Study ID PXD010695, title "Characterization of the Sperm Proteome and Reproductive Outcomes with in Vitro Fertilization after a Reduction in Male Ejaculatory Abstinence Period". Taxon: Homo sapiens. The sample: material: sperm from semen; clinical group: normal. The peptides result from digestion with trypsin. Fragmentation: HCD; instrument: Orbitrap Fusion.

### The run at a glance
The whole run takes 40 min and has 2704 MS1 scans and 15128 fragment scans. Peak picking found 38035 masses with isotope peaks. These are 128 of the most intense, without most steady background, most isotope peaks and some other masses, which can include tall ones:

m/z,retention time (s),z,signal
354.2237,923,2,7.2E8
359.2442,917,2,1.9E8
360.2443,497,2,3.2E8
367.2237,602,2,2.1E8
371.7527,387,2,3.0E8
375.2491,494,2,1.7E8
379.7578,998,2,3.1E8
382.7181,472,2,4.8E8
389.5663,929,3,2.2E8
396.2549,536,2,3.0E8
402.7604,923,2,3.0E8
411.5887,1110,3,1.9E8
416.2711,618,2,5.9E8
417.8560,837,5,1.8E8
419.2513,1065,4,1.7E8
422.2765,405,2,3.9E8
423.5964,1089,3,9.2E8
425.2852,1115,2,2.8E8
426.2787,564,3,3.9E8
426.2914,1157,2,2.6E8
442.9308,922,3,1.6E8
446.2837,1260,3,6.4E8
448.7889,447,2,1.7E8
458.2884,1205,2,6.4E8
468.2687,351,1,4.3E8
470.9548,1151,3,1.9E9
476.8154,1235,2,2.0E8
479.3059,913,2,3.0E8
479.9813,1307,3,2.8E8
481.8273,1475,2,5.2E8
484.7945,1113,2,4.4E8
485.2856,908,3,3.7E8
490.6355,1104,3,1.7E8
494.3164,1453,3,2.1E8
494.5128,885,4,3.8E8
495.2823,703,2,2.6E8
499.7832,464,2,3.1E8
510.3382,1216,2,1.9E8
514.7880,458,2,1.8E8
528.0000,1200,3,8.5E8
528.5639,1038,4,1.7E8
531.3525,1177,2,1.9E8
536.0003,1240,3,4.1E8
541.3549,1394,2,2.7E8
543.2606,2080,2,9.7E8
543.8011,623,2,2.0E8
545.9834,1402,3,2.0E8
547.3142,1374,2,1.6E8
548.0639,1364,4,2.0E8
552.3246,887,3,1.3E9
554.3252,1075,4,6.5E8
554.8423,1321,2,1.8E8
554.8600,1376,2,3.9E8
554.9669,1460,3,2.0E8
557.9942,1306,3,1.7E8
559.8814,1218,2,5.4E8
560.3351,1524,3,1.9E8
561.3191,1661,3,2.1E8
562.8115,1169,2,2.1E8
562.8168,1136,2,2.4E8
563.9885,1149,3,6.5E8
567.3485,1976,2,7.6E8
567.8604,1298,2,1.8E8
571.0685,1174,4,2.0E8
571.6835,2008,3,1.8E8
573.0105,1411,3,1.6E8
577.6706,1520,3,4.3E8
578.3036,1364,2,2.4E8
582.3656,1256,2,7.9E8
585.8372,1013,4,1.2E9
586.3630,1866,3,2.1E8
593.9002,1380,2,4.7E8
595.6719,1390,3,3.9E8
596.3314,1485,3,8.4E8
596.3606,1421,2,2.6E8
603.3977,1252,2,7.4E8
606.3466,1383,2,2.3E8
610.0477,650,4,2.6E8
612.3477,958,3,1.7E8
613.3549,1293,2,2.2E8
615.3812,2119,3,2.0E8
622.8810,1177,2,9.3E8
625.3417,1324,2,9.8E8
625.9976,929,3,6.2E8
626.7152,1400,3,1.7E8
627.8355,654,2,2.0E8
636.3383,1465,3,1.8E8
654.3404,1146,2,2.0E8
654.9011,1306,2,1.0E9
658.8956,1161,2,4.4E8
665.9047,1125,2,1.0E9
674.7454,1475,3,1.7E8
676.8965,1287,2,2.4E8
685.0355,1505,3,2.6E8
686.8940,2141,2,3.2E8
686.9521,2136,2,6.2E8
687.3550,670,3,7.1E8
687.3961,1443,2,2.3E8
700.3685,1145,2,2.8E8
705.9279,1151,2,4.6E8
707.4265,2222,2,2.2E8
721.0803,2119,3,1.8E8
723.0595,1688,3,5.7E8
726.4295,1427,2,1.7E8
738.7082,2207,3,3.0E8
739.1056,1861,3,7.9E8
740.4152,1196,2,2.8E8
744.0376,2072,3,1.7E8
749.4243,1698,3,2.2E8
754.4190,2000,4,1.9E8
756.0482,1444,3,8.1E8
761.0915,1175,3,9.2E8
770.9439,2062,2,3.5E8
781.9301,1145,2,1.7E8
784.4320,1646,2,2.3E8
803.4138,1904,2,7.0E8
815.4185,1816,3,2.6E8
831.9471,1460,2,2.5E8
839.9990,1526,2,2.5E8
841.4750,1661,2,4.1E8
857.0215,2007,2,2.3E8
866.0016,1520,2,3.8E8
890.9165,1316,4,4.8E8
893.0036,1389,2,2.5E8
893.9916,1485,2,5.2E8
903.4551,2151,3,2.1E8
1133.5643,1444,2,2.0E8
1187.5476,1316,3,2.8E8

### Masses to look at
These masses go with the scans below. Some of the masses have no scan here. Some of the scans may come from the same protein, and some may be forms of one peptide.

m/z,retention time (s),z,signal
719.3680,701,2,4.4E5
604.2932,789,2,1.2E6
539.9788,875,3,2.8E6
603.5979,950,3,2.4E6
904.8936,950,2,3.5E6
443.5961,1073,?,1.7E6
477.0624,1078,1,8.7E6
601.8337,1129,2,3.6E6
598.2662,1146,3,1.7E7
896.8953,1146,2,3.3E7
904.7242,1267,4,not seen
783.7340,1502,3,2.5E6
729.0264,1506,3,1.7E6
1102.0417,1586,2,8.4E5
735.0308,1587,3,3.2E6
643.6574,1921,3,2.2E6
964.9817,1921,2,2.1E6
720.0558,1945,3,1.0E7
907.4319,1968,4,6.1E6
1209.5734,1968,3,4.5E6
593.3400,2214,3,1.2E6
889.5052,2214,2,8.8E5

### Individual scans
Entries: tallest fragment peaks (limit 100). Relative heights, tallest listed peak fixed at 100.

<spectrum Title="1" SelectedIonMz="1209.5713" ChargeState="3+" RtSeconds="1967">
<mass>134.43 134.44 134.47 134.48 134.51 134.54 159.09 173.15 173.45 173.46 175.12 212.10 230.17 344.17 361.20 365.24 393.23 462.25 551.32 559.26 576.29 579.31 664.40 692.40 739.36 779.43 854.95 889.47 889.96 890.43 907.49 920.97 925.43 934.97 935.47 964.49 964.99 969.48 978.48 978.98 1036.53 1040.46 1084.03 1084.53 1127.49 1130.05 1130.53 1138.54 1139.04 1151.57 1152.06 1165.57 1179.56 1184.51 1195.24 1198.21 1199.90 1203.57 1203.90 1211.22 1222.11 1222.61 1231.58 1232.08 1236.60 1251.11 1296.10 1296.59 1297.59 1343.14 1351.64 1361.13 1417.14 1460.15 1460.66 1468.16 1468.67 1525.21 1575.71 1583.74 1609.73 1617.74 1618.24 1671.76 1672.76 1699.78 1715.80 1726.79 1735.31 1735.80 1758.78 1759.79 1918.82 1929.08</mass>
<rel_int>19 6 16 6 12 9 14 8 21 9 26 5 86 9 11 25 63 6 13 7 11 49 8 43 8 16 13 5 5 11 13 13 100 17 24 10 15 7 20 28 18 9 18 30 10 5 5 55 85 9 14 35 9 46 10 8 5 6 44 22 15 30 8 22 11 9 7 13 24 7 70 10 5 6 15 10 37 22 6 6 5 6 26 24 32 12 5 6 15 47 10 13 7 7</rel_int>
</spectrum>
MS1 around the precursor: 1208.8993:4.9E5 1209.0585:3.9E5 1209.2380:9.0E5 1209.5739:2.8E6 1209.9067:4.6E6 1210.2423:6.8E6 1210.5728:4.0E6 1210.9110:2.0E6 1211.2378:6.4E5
Matched peaks:
Imm-W 159.09
y1+ 175.12
int. PN 212.10
cleaved tag 230.17
y2-NH3+ 344.17
y2+ 361.20
a1+ 365.24
b1+ 393.23
y3+ 462.25
a2+ 551.32
y4-NH3+ 559.26
y4+ 576.29
b2+ 579.31
a3+ 664.40
b3+ 692.40
y5+ 739.36
b4+ 779.43
b10++ 854.95
b5-H2O+ 889.47
b5+ 907.49
y6+ 925.43
b11++ 934.97
b11++ isotope 935.47
b12-H2O++ 969.48
b12++ 978.48
b12++ isotope 978.98
b6+ 1036.53
y7+ 1040.46
b14++ 1084.03
b14++ isotope 1084.53
y8+ 1127.49
y16++ 1138.54
y16++ isotope 1139.04
b7+ 1165.57
y9+ 1184.51
p-H2O+++ 1203.57
p-NH3+++ 1203.90
b16++ 1222.11
b16++ isotope 1222.61
y18++ 1231.58
y18++ isotope 1232.08
b8+ 1236.60
y19++ 1296.10
y19++ isotope 1296.59
y10+ 1297.59
b19-NH3++ 1343.14
b9+ 1351.64
y11+ 1460.66
y22++ 1468.16
y24++ 1617.74
y13+ 1671.76
y13+ isotope 1672.76
b24++ 1726.79
y14+ 1758.78
y14+ isotope 1759.79
y15+ 1918.82
ID: (+229.16)-YWLSQEEADK(+229.16)C(+57.02)SPNYLGSDWYNTWR
Estimated confidence: 99%
Other contenders: none

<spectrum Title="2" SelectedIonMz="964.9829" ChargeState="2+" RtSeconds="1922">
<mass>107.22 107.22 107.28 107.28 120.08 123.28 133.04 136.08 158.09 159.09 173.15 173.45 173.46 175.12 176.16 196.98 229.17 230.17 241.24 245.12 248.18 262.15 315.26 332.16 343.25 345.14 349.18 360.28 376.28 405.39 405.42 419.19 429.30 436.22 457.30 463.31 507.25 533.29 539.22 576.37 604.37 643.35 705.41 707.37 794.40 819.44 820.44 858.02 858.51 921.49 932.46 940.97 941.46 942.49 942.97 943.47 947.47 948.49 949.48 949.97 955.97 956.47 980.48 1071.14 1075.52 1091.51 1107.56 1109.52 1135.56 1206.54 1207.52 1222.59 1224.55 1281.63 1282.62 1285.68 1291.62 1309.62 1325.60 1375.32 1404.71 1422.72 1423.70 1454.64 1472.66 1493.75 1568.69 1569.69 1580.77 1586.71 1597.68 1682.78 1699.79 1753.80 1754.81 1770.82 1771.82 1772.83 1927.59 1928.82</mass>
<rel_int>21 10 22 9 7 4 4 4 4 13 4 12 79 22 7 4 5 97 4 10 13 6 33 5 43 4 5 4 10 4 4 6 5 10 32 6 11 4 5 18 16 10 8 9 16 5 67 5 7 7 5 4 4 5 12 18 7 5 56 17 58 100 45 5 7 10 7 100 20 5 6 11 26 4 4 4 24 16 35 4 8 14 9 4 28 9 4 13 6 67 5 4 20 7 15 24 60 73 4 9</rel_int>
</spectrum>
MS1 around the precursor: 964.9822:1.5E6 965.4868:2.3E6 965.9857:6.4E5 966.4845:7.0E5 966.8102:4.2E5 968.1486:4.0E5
Matched peaks:
Imm-F 120.08
y1-NH3+ 158.09
Imm-W 159.09
y1+ 175.12
cleaved tag 230.17
y2-NH3+ 245.12
y2+ 262.15
a1+ 315.26
y3-NH3+ 332.16
b1+ 343.25
y3+ 349.18
y4-NH3+ 419.19
a2+ 429.30
y4+ 436.22
b2+ 457.30
y5+ 507.25
a3+ 576.37
b3+ 604.37
b4+ 705.41
y7+ 707.37
y8+ 794.40
b5+ 820.44
a6+ 921.49
b6-NH3+ 932.46
b6+ 949.48
p-H2O++ 955.97
p-NH3++ 956.47
y9+ 980.48
y10-H2O+ 1091.51
a7+ 1107.56
y10+ 1109.52
b7+ 1135.56
y11-H2O+ 1206.54
y11-NH3+ 1207.52
b8+ 1222.59
y11+ 1224.55
a9+ 1281.63
a9+ isotope 1282.62
b9-H2O+ 1291.62
b9+ 1309.62
y12+ 1325.60
b10-H2O+ 1404.71
b10+ 1422.72
y13+ 1472.66
b11+ 1493.75
y14-H2O+ 1568.69
y14-NH3+ 1569.69
b12+ 1580.77
y14+ 1586.71
ID: (+229.16)-LNFTDEWSSIASSSR
Estimated confidence: 99%
Other contenders: none

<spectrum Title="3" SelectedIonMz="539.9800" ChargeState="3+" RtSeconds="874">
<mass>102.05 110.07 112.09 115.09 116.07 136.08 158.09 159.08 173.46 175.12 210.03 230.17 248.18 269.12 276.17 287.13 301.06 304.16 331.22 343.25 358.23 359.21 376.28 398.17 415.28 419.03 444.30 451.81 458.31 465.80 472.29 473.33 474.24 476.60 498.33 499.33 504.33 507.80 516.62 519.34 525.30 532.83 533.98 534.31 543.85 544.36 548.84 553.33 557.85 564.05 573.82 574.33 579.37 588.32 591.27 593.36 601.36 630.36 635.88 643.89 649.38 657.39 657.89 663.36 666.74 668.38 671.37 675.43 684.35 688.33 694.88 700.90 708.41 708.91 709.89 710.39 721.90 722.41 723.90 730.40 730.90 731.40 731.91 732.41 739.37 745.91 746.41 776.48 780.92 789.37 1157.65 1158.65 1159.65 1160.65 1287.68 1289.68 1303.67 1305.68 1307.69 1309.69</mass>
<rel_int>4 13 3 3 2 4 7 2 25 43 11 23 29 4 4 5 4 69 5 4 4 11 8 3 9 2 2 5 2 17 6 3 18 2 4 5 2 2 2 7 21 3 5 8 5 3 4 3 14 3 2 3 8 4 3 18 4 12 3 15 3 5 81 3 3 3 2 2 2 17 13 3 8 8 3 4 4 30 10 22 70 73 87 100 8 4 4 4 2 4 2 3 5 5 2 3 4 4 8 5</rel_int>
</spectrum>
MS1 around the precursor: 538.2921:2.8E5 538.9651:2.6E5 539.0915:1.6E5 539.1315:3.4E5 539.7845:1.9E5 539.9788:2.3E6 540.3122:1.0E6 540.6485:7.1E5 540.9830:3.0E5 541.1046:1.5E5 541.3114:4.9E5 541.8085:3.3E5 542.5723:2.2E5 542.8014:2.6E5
Matched peaks:
Imm-E 102.05
Imm-R-NH3 112.09
y1-NH3+ 158.09
y1+ 175.12
cleaved tag 230.17
y2-NH3+ 287.13
y2+ 304.16
a1+ 331.22
b1+ 359.21
b3++ 415.28
b4++ 465.80
p-H2O+++ 533.98
p-H2O+++ isotope 534.31
b6-H2O++ 548.84
b6++ 557.85
y8++ 573.82
y5+ 591.27
b7++ 593.36
y9++ 630.36
b8++ 657.89
y6+ 688.33
b9++ 722.41
y7+ 789.37
ID: (+229.16)-ELK(+229.16)TPSAEER
Estimated confidence: 99%
Other contenders: none

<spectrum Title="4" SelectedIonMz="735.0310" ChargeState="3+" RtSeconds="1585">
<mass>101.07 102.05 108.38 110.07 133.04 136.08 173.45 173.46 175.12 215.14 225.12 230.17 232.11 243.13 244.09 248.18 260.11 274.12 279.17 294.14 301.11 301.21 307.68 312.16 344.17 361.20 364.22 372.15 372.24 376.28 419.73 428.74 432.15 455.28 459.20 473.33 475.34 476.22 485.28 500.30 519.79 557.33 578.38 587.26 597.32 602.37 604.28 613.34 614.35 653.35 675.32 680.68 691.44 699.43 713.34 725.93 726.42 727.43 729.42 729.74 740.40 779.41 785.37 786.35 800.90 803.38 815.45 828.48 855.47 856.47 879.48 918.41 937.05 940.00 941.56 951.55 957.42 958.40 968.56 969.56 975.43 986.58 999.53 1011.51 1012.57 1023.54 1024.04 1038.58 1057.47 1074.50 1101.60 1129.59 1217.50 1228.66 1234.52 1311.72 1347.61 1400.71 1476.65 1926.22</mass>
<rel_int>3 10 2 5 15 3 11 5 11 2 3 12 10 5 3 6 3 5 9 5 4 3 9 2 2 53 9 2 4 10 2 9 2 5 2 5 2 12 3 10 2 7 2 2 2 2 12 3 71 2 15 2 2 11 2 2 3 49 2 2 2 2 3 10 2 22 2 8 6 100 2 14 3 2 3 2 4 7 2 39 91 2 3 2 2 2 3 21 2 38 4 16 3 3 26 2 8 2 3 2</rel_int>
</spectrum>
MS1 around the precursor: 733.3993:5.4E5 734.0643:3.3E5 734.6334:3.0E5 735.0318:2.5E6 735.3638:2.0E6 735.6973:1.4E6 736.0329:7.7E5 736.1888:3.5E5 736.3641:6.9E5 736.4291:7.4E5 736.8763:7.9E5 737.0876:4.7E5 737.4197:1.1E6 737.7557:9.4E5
Matched peaks:
Imm-Q 101.07
Imm-E 102.05
Imm-C(cam) 133.04
y1+ 175.12
int. LE-CO 215.14
int. LE-H2O 225.12
cleaved tag 230.17
int. C(+57.02)V-CO 232.11
int. LE 243.13
int. DQ 244.09
int. C(+57.02)V 260.11
int. LC(+57.02) 274.12
int. GDQ 301.11
b1+ 301.21
y2-NH3+ 344.17
y2+ 361.20
int. GDQA 372.15
b2+ 372.24
int. C(+57.02)VGD 432.15
y3-NH3+ 459.20
y3+ 476.22
b3+ 500.30
b4+ 557.33
y4-NH3+ 587.26
b5-NH3+ 597.32
y4+ 604.28
b5+ 614.35
y5+ 675.32
a6+ 699.43
b6+ 727.43
y6-H2O+ 785.37
y6-NH3+ 786.35
y6+ 803.38
a7+ 828.48
b7+ 856.47
y7+ 918.41
a8+ 941.56
b8-H2O+ 951.55
y8-H2O+ 957.42
y8-NH3+ 958.40
b8+ 969.56
y8+ 975.43
y9-NH3+ 1057.47
y9+ 1074.50
a9+ 1101.60
b9+ 1129.59
y10-NH3+ 1217.50
b10+ 1228.66
y10+ 1234.52
y11+ 1347.61
b12+ 1400.71
y12+ 1476.65
ID: (+229.16)-AAQGGLELC(+57.02)VGDQAQDWR
Estimated confidence: 99%
Other contenders: none

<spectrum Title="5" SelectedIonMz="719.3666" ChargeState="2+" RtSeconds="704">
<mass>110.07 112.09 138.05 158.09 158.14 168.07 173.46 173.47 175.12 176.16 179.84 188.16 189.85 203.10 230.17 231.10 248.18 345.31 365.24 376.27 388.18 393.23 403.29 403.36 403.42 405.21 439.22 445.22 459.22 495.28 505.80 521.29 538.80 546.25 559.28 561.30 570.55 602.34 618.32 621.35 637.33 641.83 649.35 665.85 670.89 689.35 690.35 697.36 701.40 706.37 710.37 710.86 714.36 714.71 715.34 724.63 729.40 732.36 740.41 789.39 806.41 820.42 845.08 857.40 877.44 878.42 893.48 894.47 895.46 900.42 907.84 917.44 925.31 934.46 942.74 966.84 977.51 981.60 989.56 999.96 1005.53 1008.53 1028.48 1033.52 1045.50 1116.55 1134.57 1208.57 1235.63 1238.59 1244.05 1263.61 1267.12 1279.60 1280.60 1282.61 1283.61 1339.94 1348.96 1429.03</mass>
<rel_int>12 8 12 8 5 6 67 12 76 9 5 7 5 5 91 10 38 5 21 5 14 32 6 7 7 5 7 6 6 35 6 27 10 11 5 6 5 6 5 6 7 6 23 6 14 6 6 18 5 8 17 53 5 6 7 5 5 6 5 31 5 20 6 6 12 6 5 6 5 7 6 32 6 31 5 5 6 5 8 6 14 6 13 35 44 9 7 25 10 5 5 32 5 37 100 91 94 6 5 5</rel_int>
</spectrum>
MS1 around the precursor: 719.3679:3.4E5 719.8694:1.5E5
Matched peaks:
Imm-R-NH3 112.09
y1-NH3+ 158.09
y1+ 175.12
cleaved tag 230.17
a1+ 365.24
y3-NH3+ 388.18
b1+ 393.23
y3+ 405.21
y9++ 459.22
b2+ 521.29
y5+ 561.30
y6+ 618.32
a3+ 621.35
b3+ 649.35
b4-NH3+ 689.35
b4+ 706.37
p-H2O++ 710.37
p-NH3++ 710.86
y7-H2O+ 714.36
y7-NH3+ 715.34
y7+ 732.36
y8+ 789.39
b5+ 820.42
b6+ 877.44
y9-NH3+ 900.42
y9+ 917.44
b7+ 934.46
a8+ 1005.53
y10-NH3+ 1028.48
b8+ 1033.52
y10+ 1045.50
b9-H2O+ 1116.55
b9+ 1134.57
a10+ 1235.63
b10+ 1263.61
ID: (+229.16)-YQQGNGGVTER
Estimated confidence: 99%
Other contenders: none

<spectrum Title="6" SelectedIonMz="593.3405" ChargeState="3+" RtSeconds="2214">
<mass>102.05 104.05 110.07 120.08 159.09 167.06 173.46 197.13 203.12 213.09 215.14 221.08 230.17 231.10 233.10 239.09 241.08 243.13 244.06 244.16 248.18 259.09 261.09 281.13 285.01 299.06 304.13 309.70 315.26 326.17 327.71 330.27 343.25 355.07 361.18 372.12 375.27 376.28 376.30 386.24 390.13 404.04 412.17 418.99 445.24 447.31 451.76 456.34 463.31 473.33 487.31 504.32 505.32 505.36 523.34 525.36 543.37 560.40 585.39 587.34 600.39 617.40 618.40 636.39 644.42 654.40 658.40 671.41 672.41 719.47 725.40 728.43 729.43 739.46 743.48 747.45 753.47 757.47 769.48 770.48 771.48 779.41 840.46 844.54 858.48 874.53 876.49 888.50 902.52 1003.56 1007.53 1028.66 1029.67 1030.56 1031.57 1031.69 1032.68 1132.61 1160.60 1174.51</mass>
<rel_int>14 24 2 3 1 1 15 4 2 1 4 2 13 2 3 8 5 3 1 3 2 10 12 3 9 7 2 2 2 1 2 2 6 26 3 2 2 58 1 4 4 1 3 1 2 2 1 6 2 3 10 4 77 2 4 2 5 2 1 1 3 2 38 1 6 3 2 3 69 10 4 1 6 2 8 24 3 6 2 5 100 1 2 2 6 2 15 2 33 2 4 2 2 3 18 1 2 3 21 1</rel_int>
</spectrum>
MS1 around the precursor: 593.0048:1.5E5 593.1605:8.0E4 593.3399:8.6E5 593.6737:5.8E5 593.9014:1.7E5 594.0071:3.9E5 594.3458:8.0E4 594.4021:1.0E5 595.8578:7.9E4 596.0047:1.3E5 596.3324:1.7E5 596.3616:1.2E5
Matched peaks:
Imm-E 102.05
Imm-M 104.05
int. EL-CO 215.14
cleaved tag 230.17
int. EE-CO 231.10
int. ME-CO 233.10
int. EE-H2O 241.08
int. EL 243.13
y2-H2O++ 244.16
int. EE 259.09
int. ME 261.09
y3++ 309.70
a1+ 315.26
b1+ 343.25
int. MEE-H2O 372.12
y1+ 376.28
int. MEE 390.13
b2+ 456.34
y2-H2O+ 487.31
y2+ 505.32
b3-H2O+ 525.36
b3+ 543.37
p-H2O+++ 587.34
y3-H2O+ 600.39
y3+ 618.40
a4+ 644.42
b4-H2O+ 654.40
b4+ 672.41
y4-H2O+ 729.43
a5+ 743.48
y4+ 747.45
b5-H2O+ 753.47
b5+ 771.48
y5-H2O+ 858.48
a6+ 874.53
y5+ 876.49
b6+ 902.52
a7+ 1003.56
y6+ 1007.53
b7+ 1031.57
a8+ 1132.61
b8+ 1160.60
ID: (+229.16)-LLSEVMEELEK(+229.16)
Estimated confidence: 99%
Other contenders: none

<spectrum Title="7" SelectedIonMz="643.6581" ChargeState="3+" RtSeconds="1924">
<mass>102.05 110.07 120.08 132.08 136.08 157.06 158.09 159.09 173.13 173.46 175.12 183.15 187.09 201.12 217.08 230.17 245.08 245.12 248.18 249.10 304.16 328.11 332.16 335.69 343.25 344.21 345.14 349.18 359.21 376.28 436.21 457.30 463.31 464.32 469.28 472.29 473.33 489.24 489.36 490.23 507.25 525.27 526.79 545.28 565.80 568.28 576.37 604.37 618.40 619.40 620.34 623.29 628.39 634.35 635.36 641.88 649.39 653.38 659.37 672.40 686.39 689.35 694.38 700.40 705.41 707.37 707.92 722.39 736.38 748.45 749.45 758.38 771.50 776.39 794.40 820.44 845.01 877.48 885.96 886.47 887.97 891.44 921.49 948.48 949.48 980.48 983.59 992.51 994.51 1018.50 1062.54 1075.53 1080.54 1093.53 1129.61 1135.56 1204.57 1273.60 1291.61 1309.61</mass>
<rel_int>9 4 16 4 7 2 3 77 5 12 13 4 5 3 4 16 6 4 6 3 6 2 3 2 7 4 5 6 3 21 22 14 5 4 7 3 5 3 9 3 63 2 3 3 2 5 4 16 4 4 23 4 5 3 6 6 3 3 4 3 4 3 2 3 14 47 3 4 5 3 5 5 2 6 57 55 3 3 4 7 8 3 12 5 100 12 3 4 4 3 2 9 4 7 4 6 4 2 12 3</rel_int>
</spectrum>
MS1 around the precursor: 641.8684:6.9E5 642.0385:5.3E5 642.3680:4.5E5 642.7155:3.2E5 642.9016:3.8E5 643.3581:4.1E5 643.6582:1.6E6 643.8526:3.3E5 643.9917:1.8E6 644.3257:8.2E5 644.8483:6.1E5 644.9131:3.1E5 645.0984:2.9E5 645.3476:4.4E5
The same neutral mass as scan 2, in a different charge state and at about the same time. The peaks in common include that scan's b9+, y1+, y3+, y4+, y5+, y7+, y8+ and y9+.
Matched peaks:
Imm-E 102.05
Imm-F 120.08
y1-NH3+ 158.09
Imm-W 159.09
int. SI-CO 173.13
y1+ 175.12
int. SI 201.12
int. TD 217.08
cleaved tag 230.17
int. DE 245.08
y2-NH3+ 245.12
y3-NH3+ 332.16
b1+ 343.25
y3+ 349.18
y4+ 436.21
b2+ 457.30
y5-H2O+ 489.24
y5-NH3+ 490.23
y5+ 507.25
a3+ 576.37
b3+ 604.37
y6+ 620.34
y7-H2O+ 689.35
b4+ 705.41
y7+ 707.37
y8-H2O+ 776.39
y8+ 794.40
b5+ 820.44
a6+ 921.49
b6+ 949.48
y9+ 980.48
b7+ 1135.56
b8-H2O+ 1204.57
b9-H2O+ 1291.61
b9+ 1309.61
ID: (+229.16)-LNFTDEWSSIASSSR
Estimated confidence: 99%
Other contenders: none

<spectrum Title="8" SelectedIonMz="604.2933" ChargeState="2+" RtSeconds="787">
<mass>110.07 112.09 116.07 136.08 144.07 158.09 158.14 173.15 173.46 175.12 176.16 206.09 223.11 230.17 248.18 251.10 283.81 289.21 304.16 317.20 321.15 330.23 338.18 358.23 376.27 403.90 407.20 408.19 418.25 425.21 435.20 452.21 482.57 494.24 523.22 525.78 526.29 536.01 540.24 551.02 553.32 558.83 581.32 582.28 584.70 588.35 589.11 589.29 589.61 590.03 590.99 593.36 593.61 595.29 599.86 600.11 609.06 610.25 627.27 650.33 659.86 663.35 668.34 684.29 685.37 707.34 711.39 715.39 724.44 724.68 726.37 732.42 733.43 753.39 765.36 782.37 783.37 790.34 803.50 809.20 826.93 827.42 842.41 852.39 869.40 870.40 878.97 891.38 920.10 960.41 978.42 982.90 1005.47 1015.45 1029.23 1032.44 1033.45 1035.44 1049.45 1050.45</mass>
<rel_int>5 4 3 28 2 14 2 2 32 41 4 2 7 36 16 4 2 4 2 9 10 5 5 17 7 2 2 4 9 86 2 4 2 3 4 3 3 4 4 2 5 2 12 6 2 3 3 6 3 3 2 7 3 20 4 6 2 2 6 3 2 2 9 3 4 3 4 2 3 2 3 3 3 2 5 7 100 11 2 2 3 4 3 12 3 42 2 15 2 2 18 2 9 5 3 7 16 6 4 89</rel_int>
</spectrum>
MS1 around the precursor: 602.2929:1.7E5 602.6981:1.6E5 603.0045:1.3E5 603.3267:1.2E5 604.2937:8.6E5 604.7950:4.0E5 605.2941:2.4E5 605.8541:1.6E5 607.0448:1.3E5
Matched peaks:
Imm-R-NH3 112.09
Imm-Y 136.08
y1-NH3+ 158.09
y1+ 175.12
int. YS-CO 223.11
cleaved tag 230.17
int. YS 251.10
a1+ 289.21
b1+ 317.20
y2-NH3+ 321.15
y2+ 338.18
y3-H2O+ 407.20
y3-NH3+ 408.19
b2+ 418.25
y3+ 425.21
y4-NH3+ 523.22
y4+ 540.24
a3+ 553.32
b3+ 581.32
p-H2O++ 595.29
y5-NH3+ 610.25
y5+ 627.27
b4-H2O+ 650.33
b4+ 668.34
b5-H2O+ 765.36
b5+ 783.37
y6+ 790.34
a6+ 842.41
b6-H2O+ 852.39
b6+ 870.40
y7+ 891.38
b7-H2O+ 1015.45
ID: (+229.16)-STYSDSYR
Estimated confidence: 99%
Other contenders: none

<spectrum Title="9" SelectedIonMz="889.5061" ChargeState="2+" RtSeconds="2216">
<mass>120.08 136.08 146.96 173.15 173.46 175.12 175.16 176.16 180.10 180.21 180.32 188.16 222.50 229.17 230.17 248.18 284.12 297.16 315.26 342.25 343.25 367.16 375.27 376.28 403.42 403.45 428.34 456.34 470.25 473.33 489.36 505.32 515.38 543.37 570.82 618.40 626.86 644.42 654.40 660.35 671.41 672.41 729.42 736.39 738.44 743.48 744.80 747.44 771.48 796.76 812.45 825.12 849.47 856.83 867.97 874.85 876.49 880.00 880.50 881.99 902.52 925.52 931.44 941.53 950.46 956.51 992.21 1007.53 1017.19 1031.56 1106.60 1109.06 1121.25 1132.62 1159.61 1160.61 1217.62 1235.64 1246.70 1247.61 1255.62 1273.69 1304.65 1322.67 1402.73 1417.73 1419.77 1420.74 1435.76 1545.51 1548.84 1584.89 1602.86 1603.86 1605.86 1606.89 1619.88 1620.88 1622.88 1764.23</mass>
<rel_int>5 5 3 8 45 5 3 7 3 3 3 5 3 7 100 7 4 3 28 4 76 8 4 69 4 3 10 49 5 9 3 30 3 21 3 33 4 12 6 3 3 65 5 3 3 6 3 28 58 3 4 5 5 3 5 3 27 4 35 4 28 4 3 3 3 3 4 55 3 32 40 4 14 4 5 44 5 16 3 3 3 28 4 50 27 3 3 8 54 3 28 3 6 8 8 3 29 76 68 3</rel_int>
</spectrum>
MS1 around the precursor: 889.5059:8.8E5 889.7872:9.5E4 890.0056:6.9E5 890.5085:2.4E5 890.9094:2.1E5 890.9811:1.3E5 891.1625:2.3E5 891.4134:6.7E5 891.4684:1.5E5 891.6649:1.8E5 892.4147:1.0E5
The same neutral mass as scan 6, in a different charge state and at about the same time. The peaks in common include scan 6's b7+, b8+, y1+, y2+, y3+, y4+, y5+ and y6+.
Matched peaks:
cleaved tag 230.17
a1+ 315.26
b1+ 343.25
y1+ 376.28
a2+ 428.34
b2+ 456.34
y2+ 505.32
a3+ 515.38
b3+ 543.37
y3+ 618.40
a4+ 644.42
b4-H2O+ 654.40
b4+ 672.41
a5+ 743.48
y4+ 747.44
b5+ 771.48
y5+ 876.49
p-H2O++ 880.50
b6+ 902.52
y6+ 1007.53
b7+ 1031.56
y7+ 1106.60
b8+ 1160.61
y8-H2O+ 1217.62
y8+ 1235.64
b9+ 1273.69
y9-H2O+ 1304.65
y9+ 1322.67
b10+ 1402.73
y10-H2O+ 1417.73
y10+ 1435.76
ID: (+229.16)-LLSEVMEELEK(+229.16)
Estimated confidence: 99%
Other contenders: none

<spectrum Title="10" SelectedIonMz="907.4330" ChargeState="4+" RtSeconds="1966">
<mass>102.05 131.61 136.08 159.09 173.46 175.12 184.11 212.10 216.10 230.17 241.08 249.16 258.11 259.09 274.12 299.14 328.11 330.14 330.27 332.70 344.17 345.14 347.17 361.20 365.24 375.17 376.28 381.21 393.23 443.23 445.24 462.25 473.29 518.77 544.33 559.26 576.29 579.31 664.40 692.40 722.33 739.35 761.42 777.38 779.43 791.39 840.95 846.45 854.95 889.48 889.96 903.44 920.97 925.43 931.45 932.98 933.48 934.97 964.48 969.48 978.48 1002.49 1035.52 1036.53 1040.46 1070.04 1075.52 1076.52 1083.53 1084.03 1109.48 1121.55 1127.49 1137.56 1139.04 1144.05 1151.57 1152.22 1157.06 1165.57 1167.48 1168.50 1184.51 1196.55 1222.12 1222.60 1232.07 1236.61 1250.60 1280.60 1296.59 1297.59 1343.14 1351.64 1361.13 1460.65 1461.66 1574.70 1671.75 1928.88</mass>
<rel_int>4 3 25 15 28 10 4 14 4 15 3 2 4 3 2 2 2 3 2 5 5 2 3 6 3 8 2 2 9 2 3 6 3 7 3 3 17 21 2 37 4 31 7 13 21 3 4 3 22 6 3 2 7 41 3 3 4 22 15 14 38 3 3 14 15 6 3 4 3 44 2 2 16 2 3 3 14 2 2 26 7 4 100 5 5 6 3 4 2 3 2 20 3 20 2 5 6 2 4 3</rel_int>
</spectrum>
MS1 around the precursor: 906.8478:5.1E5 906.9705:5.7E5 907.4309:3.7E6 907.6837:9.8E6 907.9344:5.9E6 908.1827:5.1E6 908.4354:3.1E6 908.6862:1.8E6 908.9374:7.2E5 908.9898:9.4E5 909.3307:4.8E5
The same neutral mass as scan 1, at another charge and at about the same time. Shared peaks include scan 1's y5+, y6+, y7+, y8+, y9+, y10+, y11+ and y13+.
Matched peaks:
Imm-E 102.05
Imm-Y 136.08
Imm-W 159.09
y1+ 175.12
int. PN-CO 184.11
int. PN 212.10
int. SQ 216.10
cleaved tag 230.17
int. EE-H2O 241.08
int. QE 258.11
int. EE 259.09
int. SPN 299.14
y2-NH3+ 344.17
int. SQE 345.14
y2+ 361.20
a1+ 365.24
int. PNY 375.17
b1+ 393.23
y3+ 462.25
int. DK(+229.16) 473.29
int. ADK(+229.16) 544.33
y4-NH3+ 559.26
y4+ 576.29
b2+ 579.31
a3+ 664.40
b3+ 692.40
y5-NH3+ 722.33
y5+ 739.35
b4-H2O+ 761.42
b4+ 779.43
b10++ 854.95
b5-H2O+ 889.48
y6+ 925.43
b11++ 934.97
b12-H2O++ 969.48
b12++ 978.48
b6+ 1036.53
y7+ 1040.46
b14-NH3++ 1075.52
b14++ 1084.03
y8-H2O+ 1109.48
y8+ 1127.49
b15-NH3++ 1157.06
b7+ 1165.57
y9-NH3+ 1167.48
y9+ 1184.51
b8+ 1236.61
y10+ 1297.59
b19-NH3++ 1343.14
b9+ 1351.64
y11+ 1460.65
y11+ isotope 1461.66
y12+ 1574.70
y13+ 1671.75
ID: (+229.16)-YWLSQEEADK(+229.16)C(+57.02)SPNYLGSDWYNTWR
Estimated confidence: 99%
Other contenders: none

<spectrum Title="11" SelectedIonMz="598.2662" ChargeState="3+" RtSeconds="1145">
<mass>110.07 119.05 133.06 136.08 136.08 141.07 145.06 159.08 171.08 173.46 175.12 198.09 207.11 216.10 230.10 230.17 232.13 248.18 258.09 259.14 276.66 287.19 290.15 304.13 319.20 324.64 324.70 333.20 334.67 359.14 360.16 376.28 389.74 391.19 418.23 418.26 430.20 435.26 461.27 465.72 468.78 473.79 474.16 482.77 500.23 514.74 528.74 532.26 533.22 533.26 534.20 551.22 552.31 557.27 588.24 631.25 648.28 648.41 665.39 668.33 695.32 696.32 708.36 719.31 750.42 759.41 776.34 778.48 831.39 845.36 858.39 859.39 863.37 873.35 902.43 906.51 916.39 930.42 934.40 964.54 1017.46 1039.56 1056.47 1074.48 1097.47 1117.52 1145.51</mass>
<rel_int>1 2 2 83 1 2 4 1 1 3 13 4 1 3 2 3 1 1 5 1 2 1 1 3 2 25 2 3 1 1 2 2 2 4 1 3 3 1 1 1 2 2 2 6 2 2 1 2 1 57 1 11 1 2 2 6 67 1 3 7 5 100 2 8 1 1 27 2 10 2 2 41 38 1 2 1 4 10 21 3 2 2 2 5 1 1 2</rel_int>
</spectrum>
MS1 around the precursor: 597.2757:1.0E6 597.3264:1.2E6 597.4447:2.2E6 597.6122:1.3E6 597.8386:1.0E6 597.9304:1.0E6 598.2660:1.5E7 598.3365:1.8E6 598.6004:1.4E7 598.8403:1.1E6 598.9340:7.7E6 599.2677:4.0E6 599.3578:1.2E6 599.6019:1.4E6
Matched peaks:
Imm-Y 136.08
int. AS-H2O 141.07
int. SG 145.06
int. AS 159.08
y1+ 175.12
int. ASG-H2O 198.09
int. ASG 216.10
int. PC(+57.02)-CO 230.10
cleaved tag 230.17
int. PC(+57.02) 258.09
b1+ 287.19
y2+ 290.15
y5++ 324.64
int. PC(+57.02)T 359.14
y6++ 360.16
y3+ 391.19
b2+ 418.23
int. PC(+57.02)TD 474.16
b3+ 533.26
y4-NH3+ 534.20
y4+ 551.22
y5-NH3+ 631.25
y5+ 648.28
a4+ 668.33
b4+ 696.32
y6+ 719.31
y7+ 776.34
a5+ 831.39
y8-H2O+ 845.36
b5+ 859.39
y8+ 863.37
a6+ 902.43
y9-H2O+ 916.39
b6+ 930.42
y9+ 934.40
b7+ 1017.46
b8-H2O+ 1056.47
b8+ 1074.48
y10+ 1097.47
a9+ 1117.52
b9+ 1145.51
ID: (+229.16)-GMDYYASGAPC(+57.02)TDR
Estimated confidence: 99%
Other contenders: none

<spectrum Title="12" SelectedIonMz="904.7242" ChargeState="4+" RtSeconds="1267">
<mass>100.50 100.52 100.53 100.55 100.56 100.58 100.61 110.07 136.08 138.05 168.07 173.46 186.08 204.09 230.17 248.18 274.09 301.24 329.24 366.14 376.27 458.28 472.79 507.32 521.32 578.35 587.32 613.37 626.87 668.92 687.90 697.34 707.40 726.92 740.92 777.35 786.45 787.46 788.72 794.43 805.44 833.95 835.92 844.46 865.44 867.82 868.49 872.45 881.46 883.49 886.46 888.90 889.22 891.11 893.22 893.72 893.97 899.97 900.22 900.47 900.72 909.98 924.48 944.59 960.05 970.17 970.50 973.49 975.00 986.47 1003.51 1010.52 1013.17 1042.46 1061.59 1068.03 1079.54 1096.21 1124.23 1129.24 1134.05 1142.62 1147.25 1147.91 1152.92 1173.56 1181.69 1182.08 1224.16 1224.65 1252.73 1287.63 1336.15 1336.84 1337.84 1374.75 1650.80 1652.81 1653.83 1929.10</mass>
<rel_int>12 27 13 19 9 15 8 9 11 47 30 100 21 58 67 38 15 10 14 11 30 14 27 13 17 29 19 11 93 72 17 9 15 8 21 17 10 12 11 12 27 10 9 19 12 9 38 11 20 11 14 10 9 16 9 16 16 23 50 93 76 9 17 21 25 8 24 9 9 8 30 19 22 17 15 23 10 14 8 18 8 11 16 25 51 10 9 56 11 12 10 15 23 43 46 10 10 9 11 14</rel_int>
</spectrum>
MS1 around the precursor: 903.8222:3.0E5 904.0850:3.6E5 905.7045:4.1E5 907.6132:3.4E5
Matched peaks:
Imm-H 110.07
cleaved tag 230.17
a1+ 301.24
b1+ 329.24
y1+ 376.27
b2+ 458.28
b4++ 472.79
y2+ 507.32
b5++ 521.32
y3+ 578.35
b3+ 587.32
b7++ 626.87
y4+ 707.40
b9++ 740.92
y9++ 794.43
b10++ 805.44
b11++ 833.95
y5+ 844.46
b17+++ 881.46
y19+++ 891.11
p-H2O++++ 899.97
p-NH3++++ 900.22
y11-H2O++ 900.47
b18+++ 924.48
b4+ 944.59
b19+++ 970.17
b19+++ isotope 970.50
y6+ 973.49
y12++ 975.00
y13++ 1003.51
b20+++ 1013.17
y14++ 1068.03
b16-H2O++ 1134.05
y16-NH3++ 1173.56
y16++ 1182.08
b7+ 1252.73
y18++ 1287.63
y19++ 1336.15
ID: (+229.16)-VEEK(+229.16)PPNPMEGMTEEQK(+229.16)EHEAMK(+229.16) picked at isotope +1
Estimated confidence: 99%
Other contenders: none

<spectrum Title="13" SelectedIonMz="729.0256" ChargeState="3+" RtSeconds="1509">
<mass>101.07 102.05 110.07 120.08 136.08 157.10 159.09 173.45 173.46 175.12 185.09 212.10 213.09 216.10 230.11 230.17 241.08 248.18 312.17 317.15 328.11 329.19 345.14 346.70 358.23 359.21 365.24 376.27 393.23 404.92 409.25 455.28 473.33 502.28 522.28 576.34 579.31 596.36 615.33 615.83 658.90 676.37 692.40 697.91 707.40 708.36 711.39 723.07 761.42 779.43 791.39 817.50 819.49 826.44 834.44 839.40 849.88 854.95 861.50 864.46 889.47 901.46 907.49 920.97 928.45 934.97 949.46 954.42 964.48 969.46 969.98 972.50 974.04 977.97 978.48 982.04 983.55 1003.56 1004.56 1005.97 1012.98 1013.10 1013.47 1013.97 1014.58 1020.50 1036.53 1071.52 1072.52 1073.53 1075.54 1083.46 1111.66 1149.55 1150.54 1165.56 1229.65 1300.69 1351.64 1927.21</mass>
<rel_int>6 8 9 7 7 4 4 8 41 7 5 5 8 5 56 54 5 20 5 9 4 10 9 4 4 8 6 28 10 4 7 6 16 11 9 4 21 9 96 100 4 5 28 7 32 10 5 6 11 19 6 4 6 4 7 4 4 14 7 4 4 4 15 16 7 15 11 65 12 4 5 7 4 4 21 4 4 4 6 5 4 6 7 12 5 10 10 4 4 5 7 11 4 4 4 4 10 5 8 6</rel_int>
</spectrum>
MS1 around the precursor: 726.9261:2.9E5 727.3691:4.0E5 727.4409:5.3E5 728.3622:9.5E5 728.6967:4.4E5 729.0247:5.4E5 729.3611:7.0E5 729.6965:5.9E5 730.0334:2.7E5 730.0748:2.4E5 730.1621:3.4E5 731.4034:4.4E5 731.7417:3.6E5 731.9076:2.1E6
Relative to scan 1, this peptide measures about 1441.64 Da lighter. The peaks in common include scan 1's b4+, b5+, b6+, b7+, b9+, b10++, b11++ and b12++. Moved by the same mass: scan 1's y13+ to 230.11 (y2+ here), y14+ to 317.15 (y3+ here).
Matched peaks:
Imm-Q 101.07
Imm-E 102.05
Imm-Y 136.08
Imm-W 159.09
y2-H2O+ 212.10
y2-NH3+ 213.09
y2+ 230.11
cleaved tag 230.17
y3+ 317.15
int. SQE 345.14
a1+ 365.24
b1+ 393.23
b2+ 579.31
b3+ 692.40
b4-H2O+ 761.42
b4+ 779.43
y5+ 834.44
b10++ 854.95
b5-H2O+ 889.47
b5+ 907.49
b11++ 934.97
y6+ 949.46
b12-NH3++ 969.98
b12++ 978.48
y7+ 1020.50
b6+ 1036.53
y8+ 1149.55
y8+ isotope 1150.54
b7+ 1165.56
b9+ 1351.64
ID: (+229.16)-YWLSQEEADK(+229.16)C(+57.02)SPN
Estimated confidence: 99%
Other contenders: none

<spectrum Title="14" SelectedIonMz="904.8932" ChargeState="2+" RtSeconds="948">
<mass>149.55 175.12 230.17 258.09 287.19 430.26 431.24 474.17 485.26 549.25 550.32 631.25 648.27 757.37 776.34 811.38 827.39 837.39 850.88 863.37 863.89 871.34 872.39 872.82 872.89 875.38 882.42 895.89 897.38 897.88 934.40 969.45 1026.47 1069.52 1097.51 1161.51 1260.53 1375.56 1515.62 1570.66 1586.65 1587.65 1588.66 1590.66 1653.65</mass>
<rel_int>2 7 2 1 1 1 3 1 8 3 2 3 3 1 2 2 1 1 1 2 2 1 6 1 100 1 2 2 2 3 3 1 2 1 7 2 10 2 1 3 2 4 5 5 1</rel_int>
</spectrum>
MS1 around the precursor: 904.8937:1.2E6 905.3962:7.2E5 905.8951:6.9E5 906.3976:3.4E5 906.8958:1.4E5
Relative to scan 11, this peptide measures about 16.00 Da heavier. The peaks in common include that scan's b1+, y1+, y7+, y8+ and y9+. Shifted by that mass: that scan's b3+ to 549.25, b5+ to 875.38, b9+ to 1161.51.
Matched peaks:
y1+ 175.12
cleaved tag 230.17
b1+ 287.19
b3-CH4SO+ 485.26
b3+ 549.25
y5-NH3+ 631.25
y7+ 776.34
b5-CH4SO+ 811.38
y8+ 863.37
p-CH4SO++ 872.89
b5+ 875.38
b6-CH4SO+ 882.42
p-H2O++ 895.89
y9+ 934.40
b7-CH4SO+ 969.45
b8-CH4SO+ 1026.47
b9-CH4SO+ 1097.51
b9+ 1161.51
y11+ 1260.53
y12+ 1375.56
b13-CH4SO+ 1570.66
ID: (+229.16)-GM(+15.99)DYYASGAPC(+57.02)TDR
Estimated confidence: 99%
Other contenders: none

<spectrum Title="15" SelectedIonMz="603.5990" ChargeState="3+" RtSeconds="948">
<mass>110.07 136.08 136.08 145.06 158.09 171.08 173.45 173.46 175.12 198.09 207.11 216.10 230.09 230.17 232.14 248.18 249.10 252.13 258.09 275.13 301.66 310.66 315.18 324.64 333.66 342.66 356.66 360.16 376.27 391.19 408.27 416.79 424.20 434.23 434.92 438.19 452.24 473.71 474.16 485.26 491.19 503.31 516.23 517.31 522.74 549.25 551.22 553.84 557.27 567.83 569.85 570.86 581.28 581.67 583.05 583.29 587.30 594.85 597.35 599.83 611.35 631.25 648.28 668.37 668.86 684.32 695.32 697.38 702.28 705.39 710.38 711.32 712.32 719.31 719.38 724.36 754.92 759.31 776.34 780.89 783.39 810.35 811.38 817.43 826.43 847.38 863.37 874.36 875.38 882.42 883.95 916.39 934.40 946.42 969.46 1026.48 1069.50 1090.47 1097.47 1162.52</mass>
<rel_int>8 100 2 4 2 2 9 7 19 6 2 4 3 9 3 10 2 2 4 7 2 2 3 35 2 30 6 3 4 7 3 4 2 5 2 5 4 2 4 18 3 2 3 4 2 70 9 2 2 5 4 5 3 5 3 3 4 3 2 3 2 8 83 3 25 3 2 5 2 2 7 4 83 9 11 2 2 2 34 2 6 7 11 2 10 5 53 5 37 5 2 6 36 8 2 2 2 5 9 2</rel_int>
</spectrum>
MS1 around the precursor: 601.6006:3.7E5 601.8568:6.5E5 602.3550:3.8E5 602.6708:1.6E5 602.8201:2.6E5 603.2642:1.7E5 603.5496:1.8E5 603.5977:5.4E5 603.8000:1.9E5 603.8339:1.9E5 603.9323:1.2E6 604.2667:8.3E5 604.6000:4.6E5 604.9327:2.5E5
Same neutral mass as scan 14, in a different charge state and at about the same time. The peaks in common include scan 14's b3+, b5+, y1+, y7+, y8+ and y9+.
Matched peaks:
Imm-Y 136.08
int. SG 145.06
y1-NH3+ 158.09
y1+ 175.12
int. ASG-H2O 198.09
int. ASG 216.10
int. PC(+57.02)-CO 230.09
cleaved tag 230.17
int. PC(+57.02) 258.09
y5++ 324.64
y6++ 360.16
y3+ 391.19
b2+ 434.23
int. PC(+57.02)TD 474.16
b3-CH4SO+ 485.26
b3+ 549.25
y4+ 551.22
y5-NH3+ 631.25
y5+ 648.28
a4+ 684.32
y6-NH3+ 702.28
b4+ 712.32
y6+ 719.31
y7-NH3+ 759.31
y7+ 776.34
b5-CH4SO+ 811.38
a5+ 847.38
y8+ 863.37
b5+ 875.38
b6-CH4SO+ 882.42
y9-H2O+ 916.39
y9+ 934.40
b6+ 946.42
b8-CH4SO+ 1026.48
b8+ 1090.47
y10+ 1097.47
ID: (+229.16)-GM(+15.99)DYYASGAPC(+57.02)TDR
Estimated confidence: 99%
Other contenders: none

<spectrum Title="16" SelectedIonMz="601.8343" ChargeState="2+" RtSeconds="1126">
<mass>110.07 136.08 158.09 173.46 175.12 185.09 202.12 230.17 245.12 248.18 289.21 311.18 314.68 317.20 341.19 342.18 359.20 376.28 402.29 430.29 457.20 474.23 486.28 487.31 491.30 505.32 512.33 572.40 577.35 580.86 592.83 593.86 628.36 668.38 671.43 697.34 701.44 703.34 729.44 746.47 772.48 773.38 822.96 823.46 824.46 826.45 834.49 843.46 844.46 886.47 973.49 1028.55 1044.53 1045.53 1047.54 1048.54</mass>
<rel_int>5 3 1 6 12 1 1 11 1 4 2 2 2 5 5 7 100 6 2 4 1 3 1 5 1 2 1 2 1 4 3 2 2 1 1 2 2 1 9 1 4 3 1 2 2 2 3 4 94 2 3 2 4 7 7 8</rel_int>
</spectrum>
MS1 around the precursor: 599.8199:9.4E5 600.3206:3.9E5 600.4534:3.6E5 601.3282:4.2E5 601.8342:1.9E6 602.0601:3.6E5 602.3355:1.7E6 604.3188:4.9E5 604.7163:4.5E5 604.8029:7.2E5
Matched peaks:
y1-NH3+ 158.09
y1+ 175.12
int. PS 185.09
cleaved tag 230.17
y2-NH3+ 245.12
a1+ 289.21
b1+ 317.20
y3-H2O+ 341.19
y3-NH3+ 342.18
y3+ 359.20
a2+ 402.29
b2+ 430.29
y4-NH3+ 457.20
y4+ 474.23
b3+ 487.31
p-H2O++ 592.83
a5+ 701.44
b5+ 729.44
y7+ 773.38
b6-H2O+ 826.45
b6+ 844.46
y8+ 886.47
b8+ 1028.55
ID: (+229.16)-SLGLEDPSR
Estimated confidence: 99%
Other contenders: none

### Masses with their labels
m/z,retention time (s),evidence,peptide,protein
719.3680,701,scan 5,(+229.16)-YQQGNGGVTER,IFT57
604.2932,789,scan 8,(+229.16)-STYSDSYR,SPMIP6
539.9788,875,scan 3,(+229.16)-ELK(+229.16)TPSAEER,DCAF6
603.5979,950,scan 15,(+229.16)-GM(+15.99)DYYASGAPC(+57.02)TDR,SPMIP6
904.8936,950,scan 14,(+229.16)-GM(+15.99)DYYASGAPC(+57.02)TDR,SPMIP6
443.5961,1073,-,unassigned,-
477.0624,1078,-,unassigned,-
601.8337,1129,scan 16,(+229.16)-SLGLEDPSR,DCAF6
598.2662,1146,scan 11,(+229.16)-GMDYYASGAPC(+57.02)TDR,SPMIP6
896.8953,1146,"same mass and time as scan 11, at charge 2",(+229.16)-GMDYYASGAPC(+57.02)TDR,SPMIP6
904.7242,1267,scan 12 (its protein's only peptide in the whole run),(+229.16)-VEEK(+229.16)PPNPMEGMTEEQK(+229.16)EHEAMK(+229.16) picked at isotope +1,RIC8A (rests on one peptide)
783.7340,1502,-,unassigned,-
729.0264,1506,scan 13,(+229.16)-YWLSQEEADK(+229.16)C(+57.02)SPN,SPMIP6
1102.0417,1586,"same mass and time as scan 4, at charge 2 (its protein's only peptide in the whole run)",(+229.16)-AAQGGLELC(+57.02)VGDQAQDWR,ACTRT3 (rests on one peptide)
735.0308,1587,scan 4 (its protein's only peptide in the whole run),(+229.16)-AAQGGLELC(+57.02)VGDQAQDWR,ACTRT3 (rests on one peptide)
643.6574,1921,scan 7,(+229.16)-LNFTDEWSSIASSSR,DCAF6
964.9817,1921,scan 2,(+229.16)-LNFTDEWSSIASSSR,DCAF6
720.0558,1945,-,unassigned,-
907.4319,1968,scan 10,(+229.16)-YWLSQEEADK(+229.16)C(+57.02)SPNYLGSDWYNTWR,SPMIP6
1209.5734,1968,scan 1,(+229.16)-YWLSQEEADK(+229.16)C(+57.02)SPNYLGSDWYNTWR,SPMIP6
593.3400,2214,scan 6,(+229.16)-LLSEVMEELEK(+229.16),IFT57
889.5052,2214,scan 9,(+229.16)-LLSEVMEELEK(+229.16),IFT57

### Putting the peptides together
- Scans 1, 8, 10, 11, 13, 14 and 15: 4 peptides of Sperm microtubule inner protein 6 (SPMIP6, Q8NCR6). These scans cover residues 13-20, 87-111 and 210-223 of its 262 residues.
- Scans 2, 3, 7 and 16: 3 peptides of DDB1- and CUL4-associated factor 6 (DCAF6, Q58WW2). These scans cover residues 18-26, 289-298 and 493-507 of its 860 residues.
- Scans 5, 6 and 9: 2 peptides of Intraflagellar transport protein 57 homolog (IFT57, Q9NWB7). These scans cover residues 332-342 and 345-355 of its 429 residues.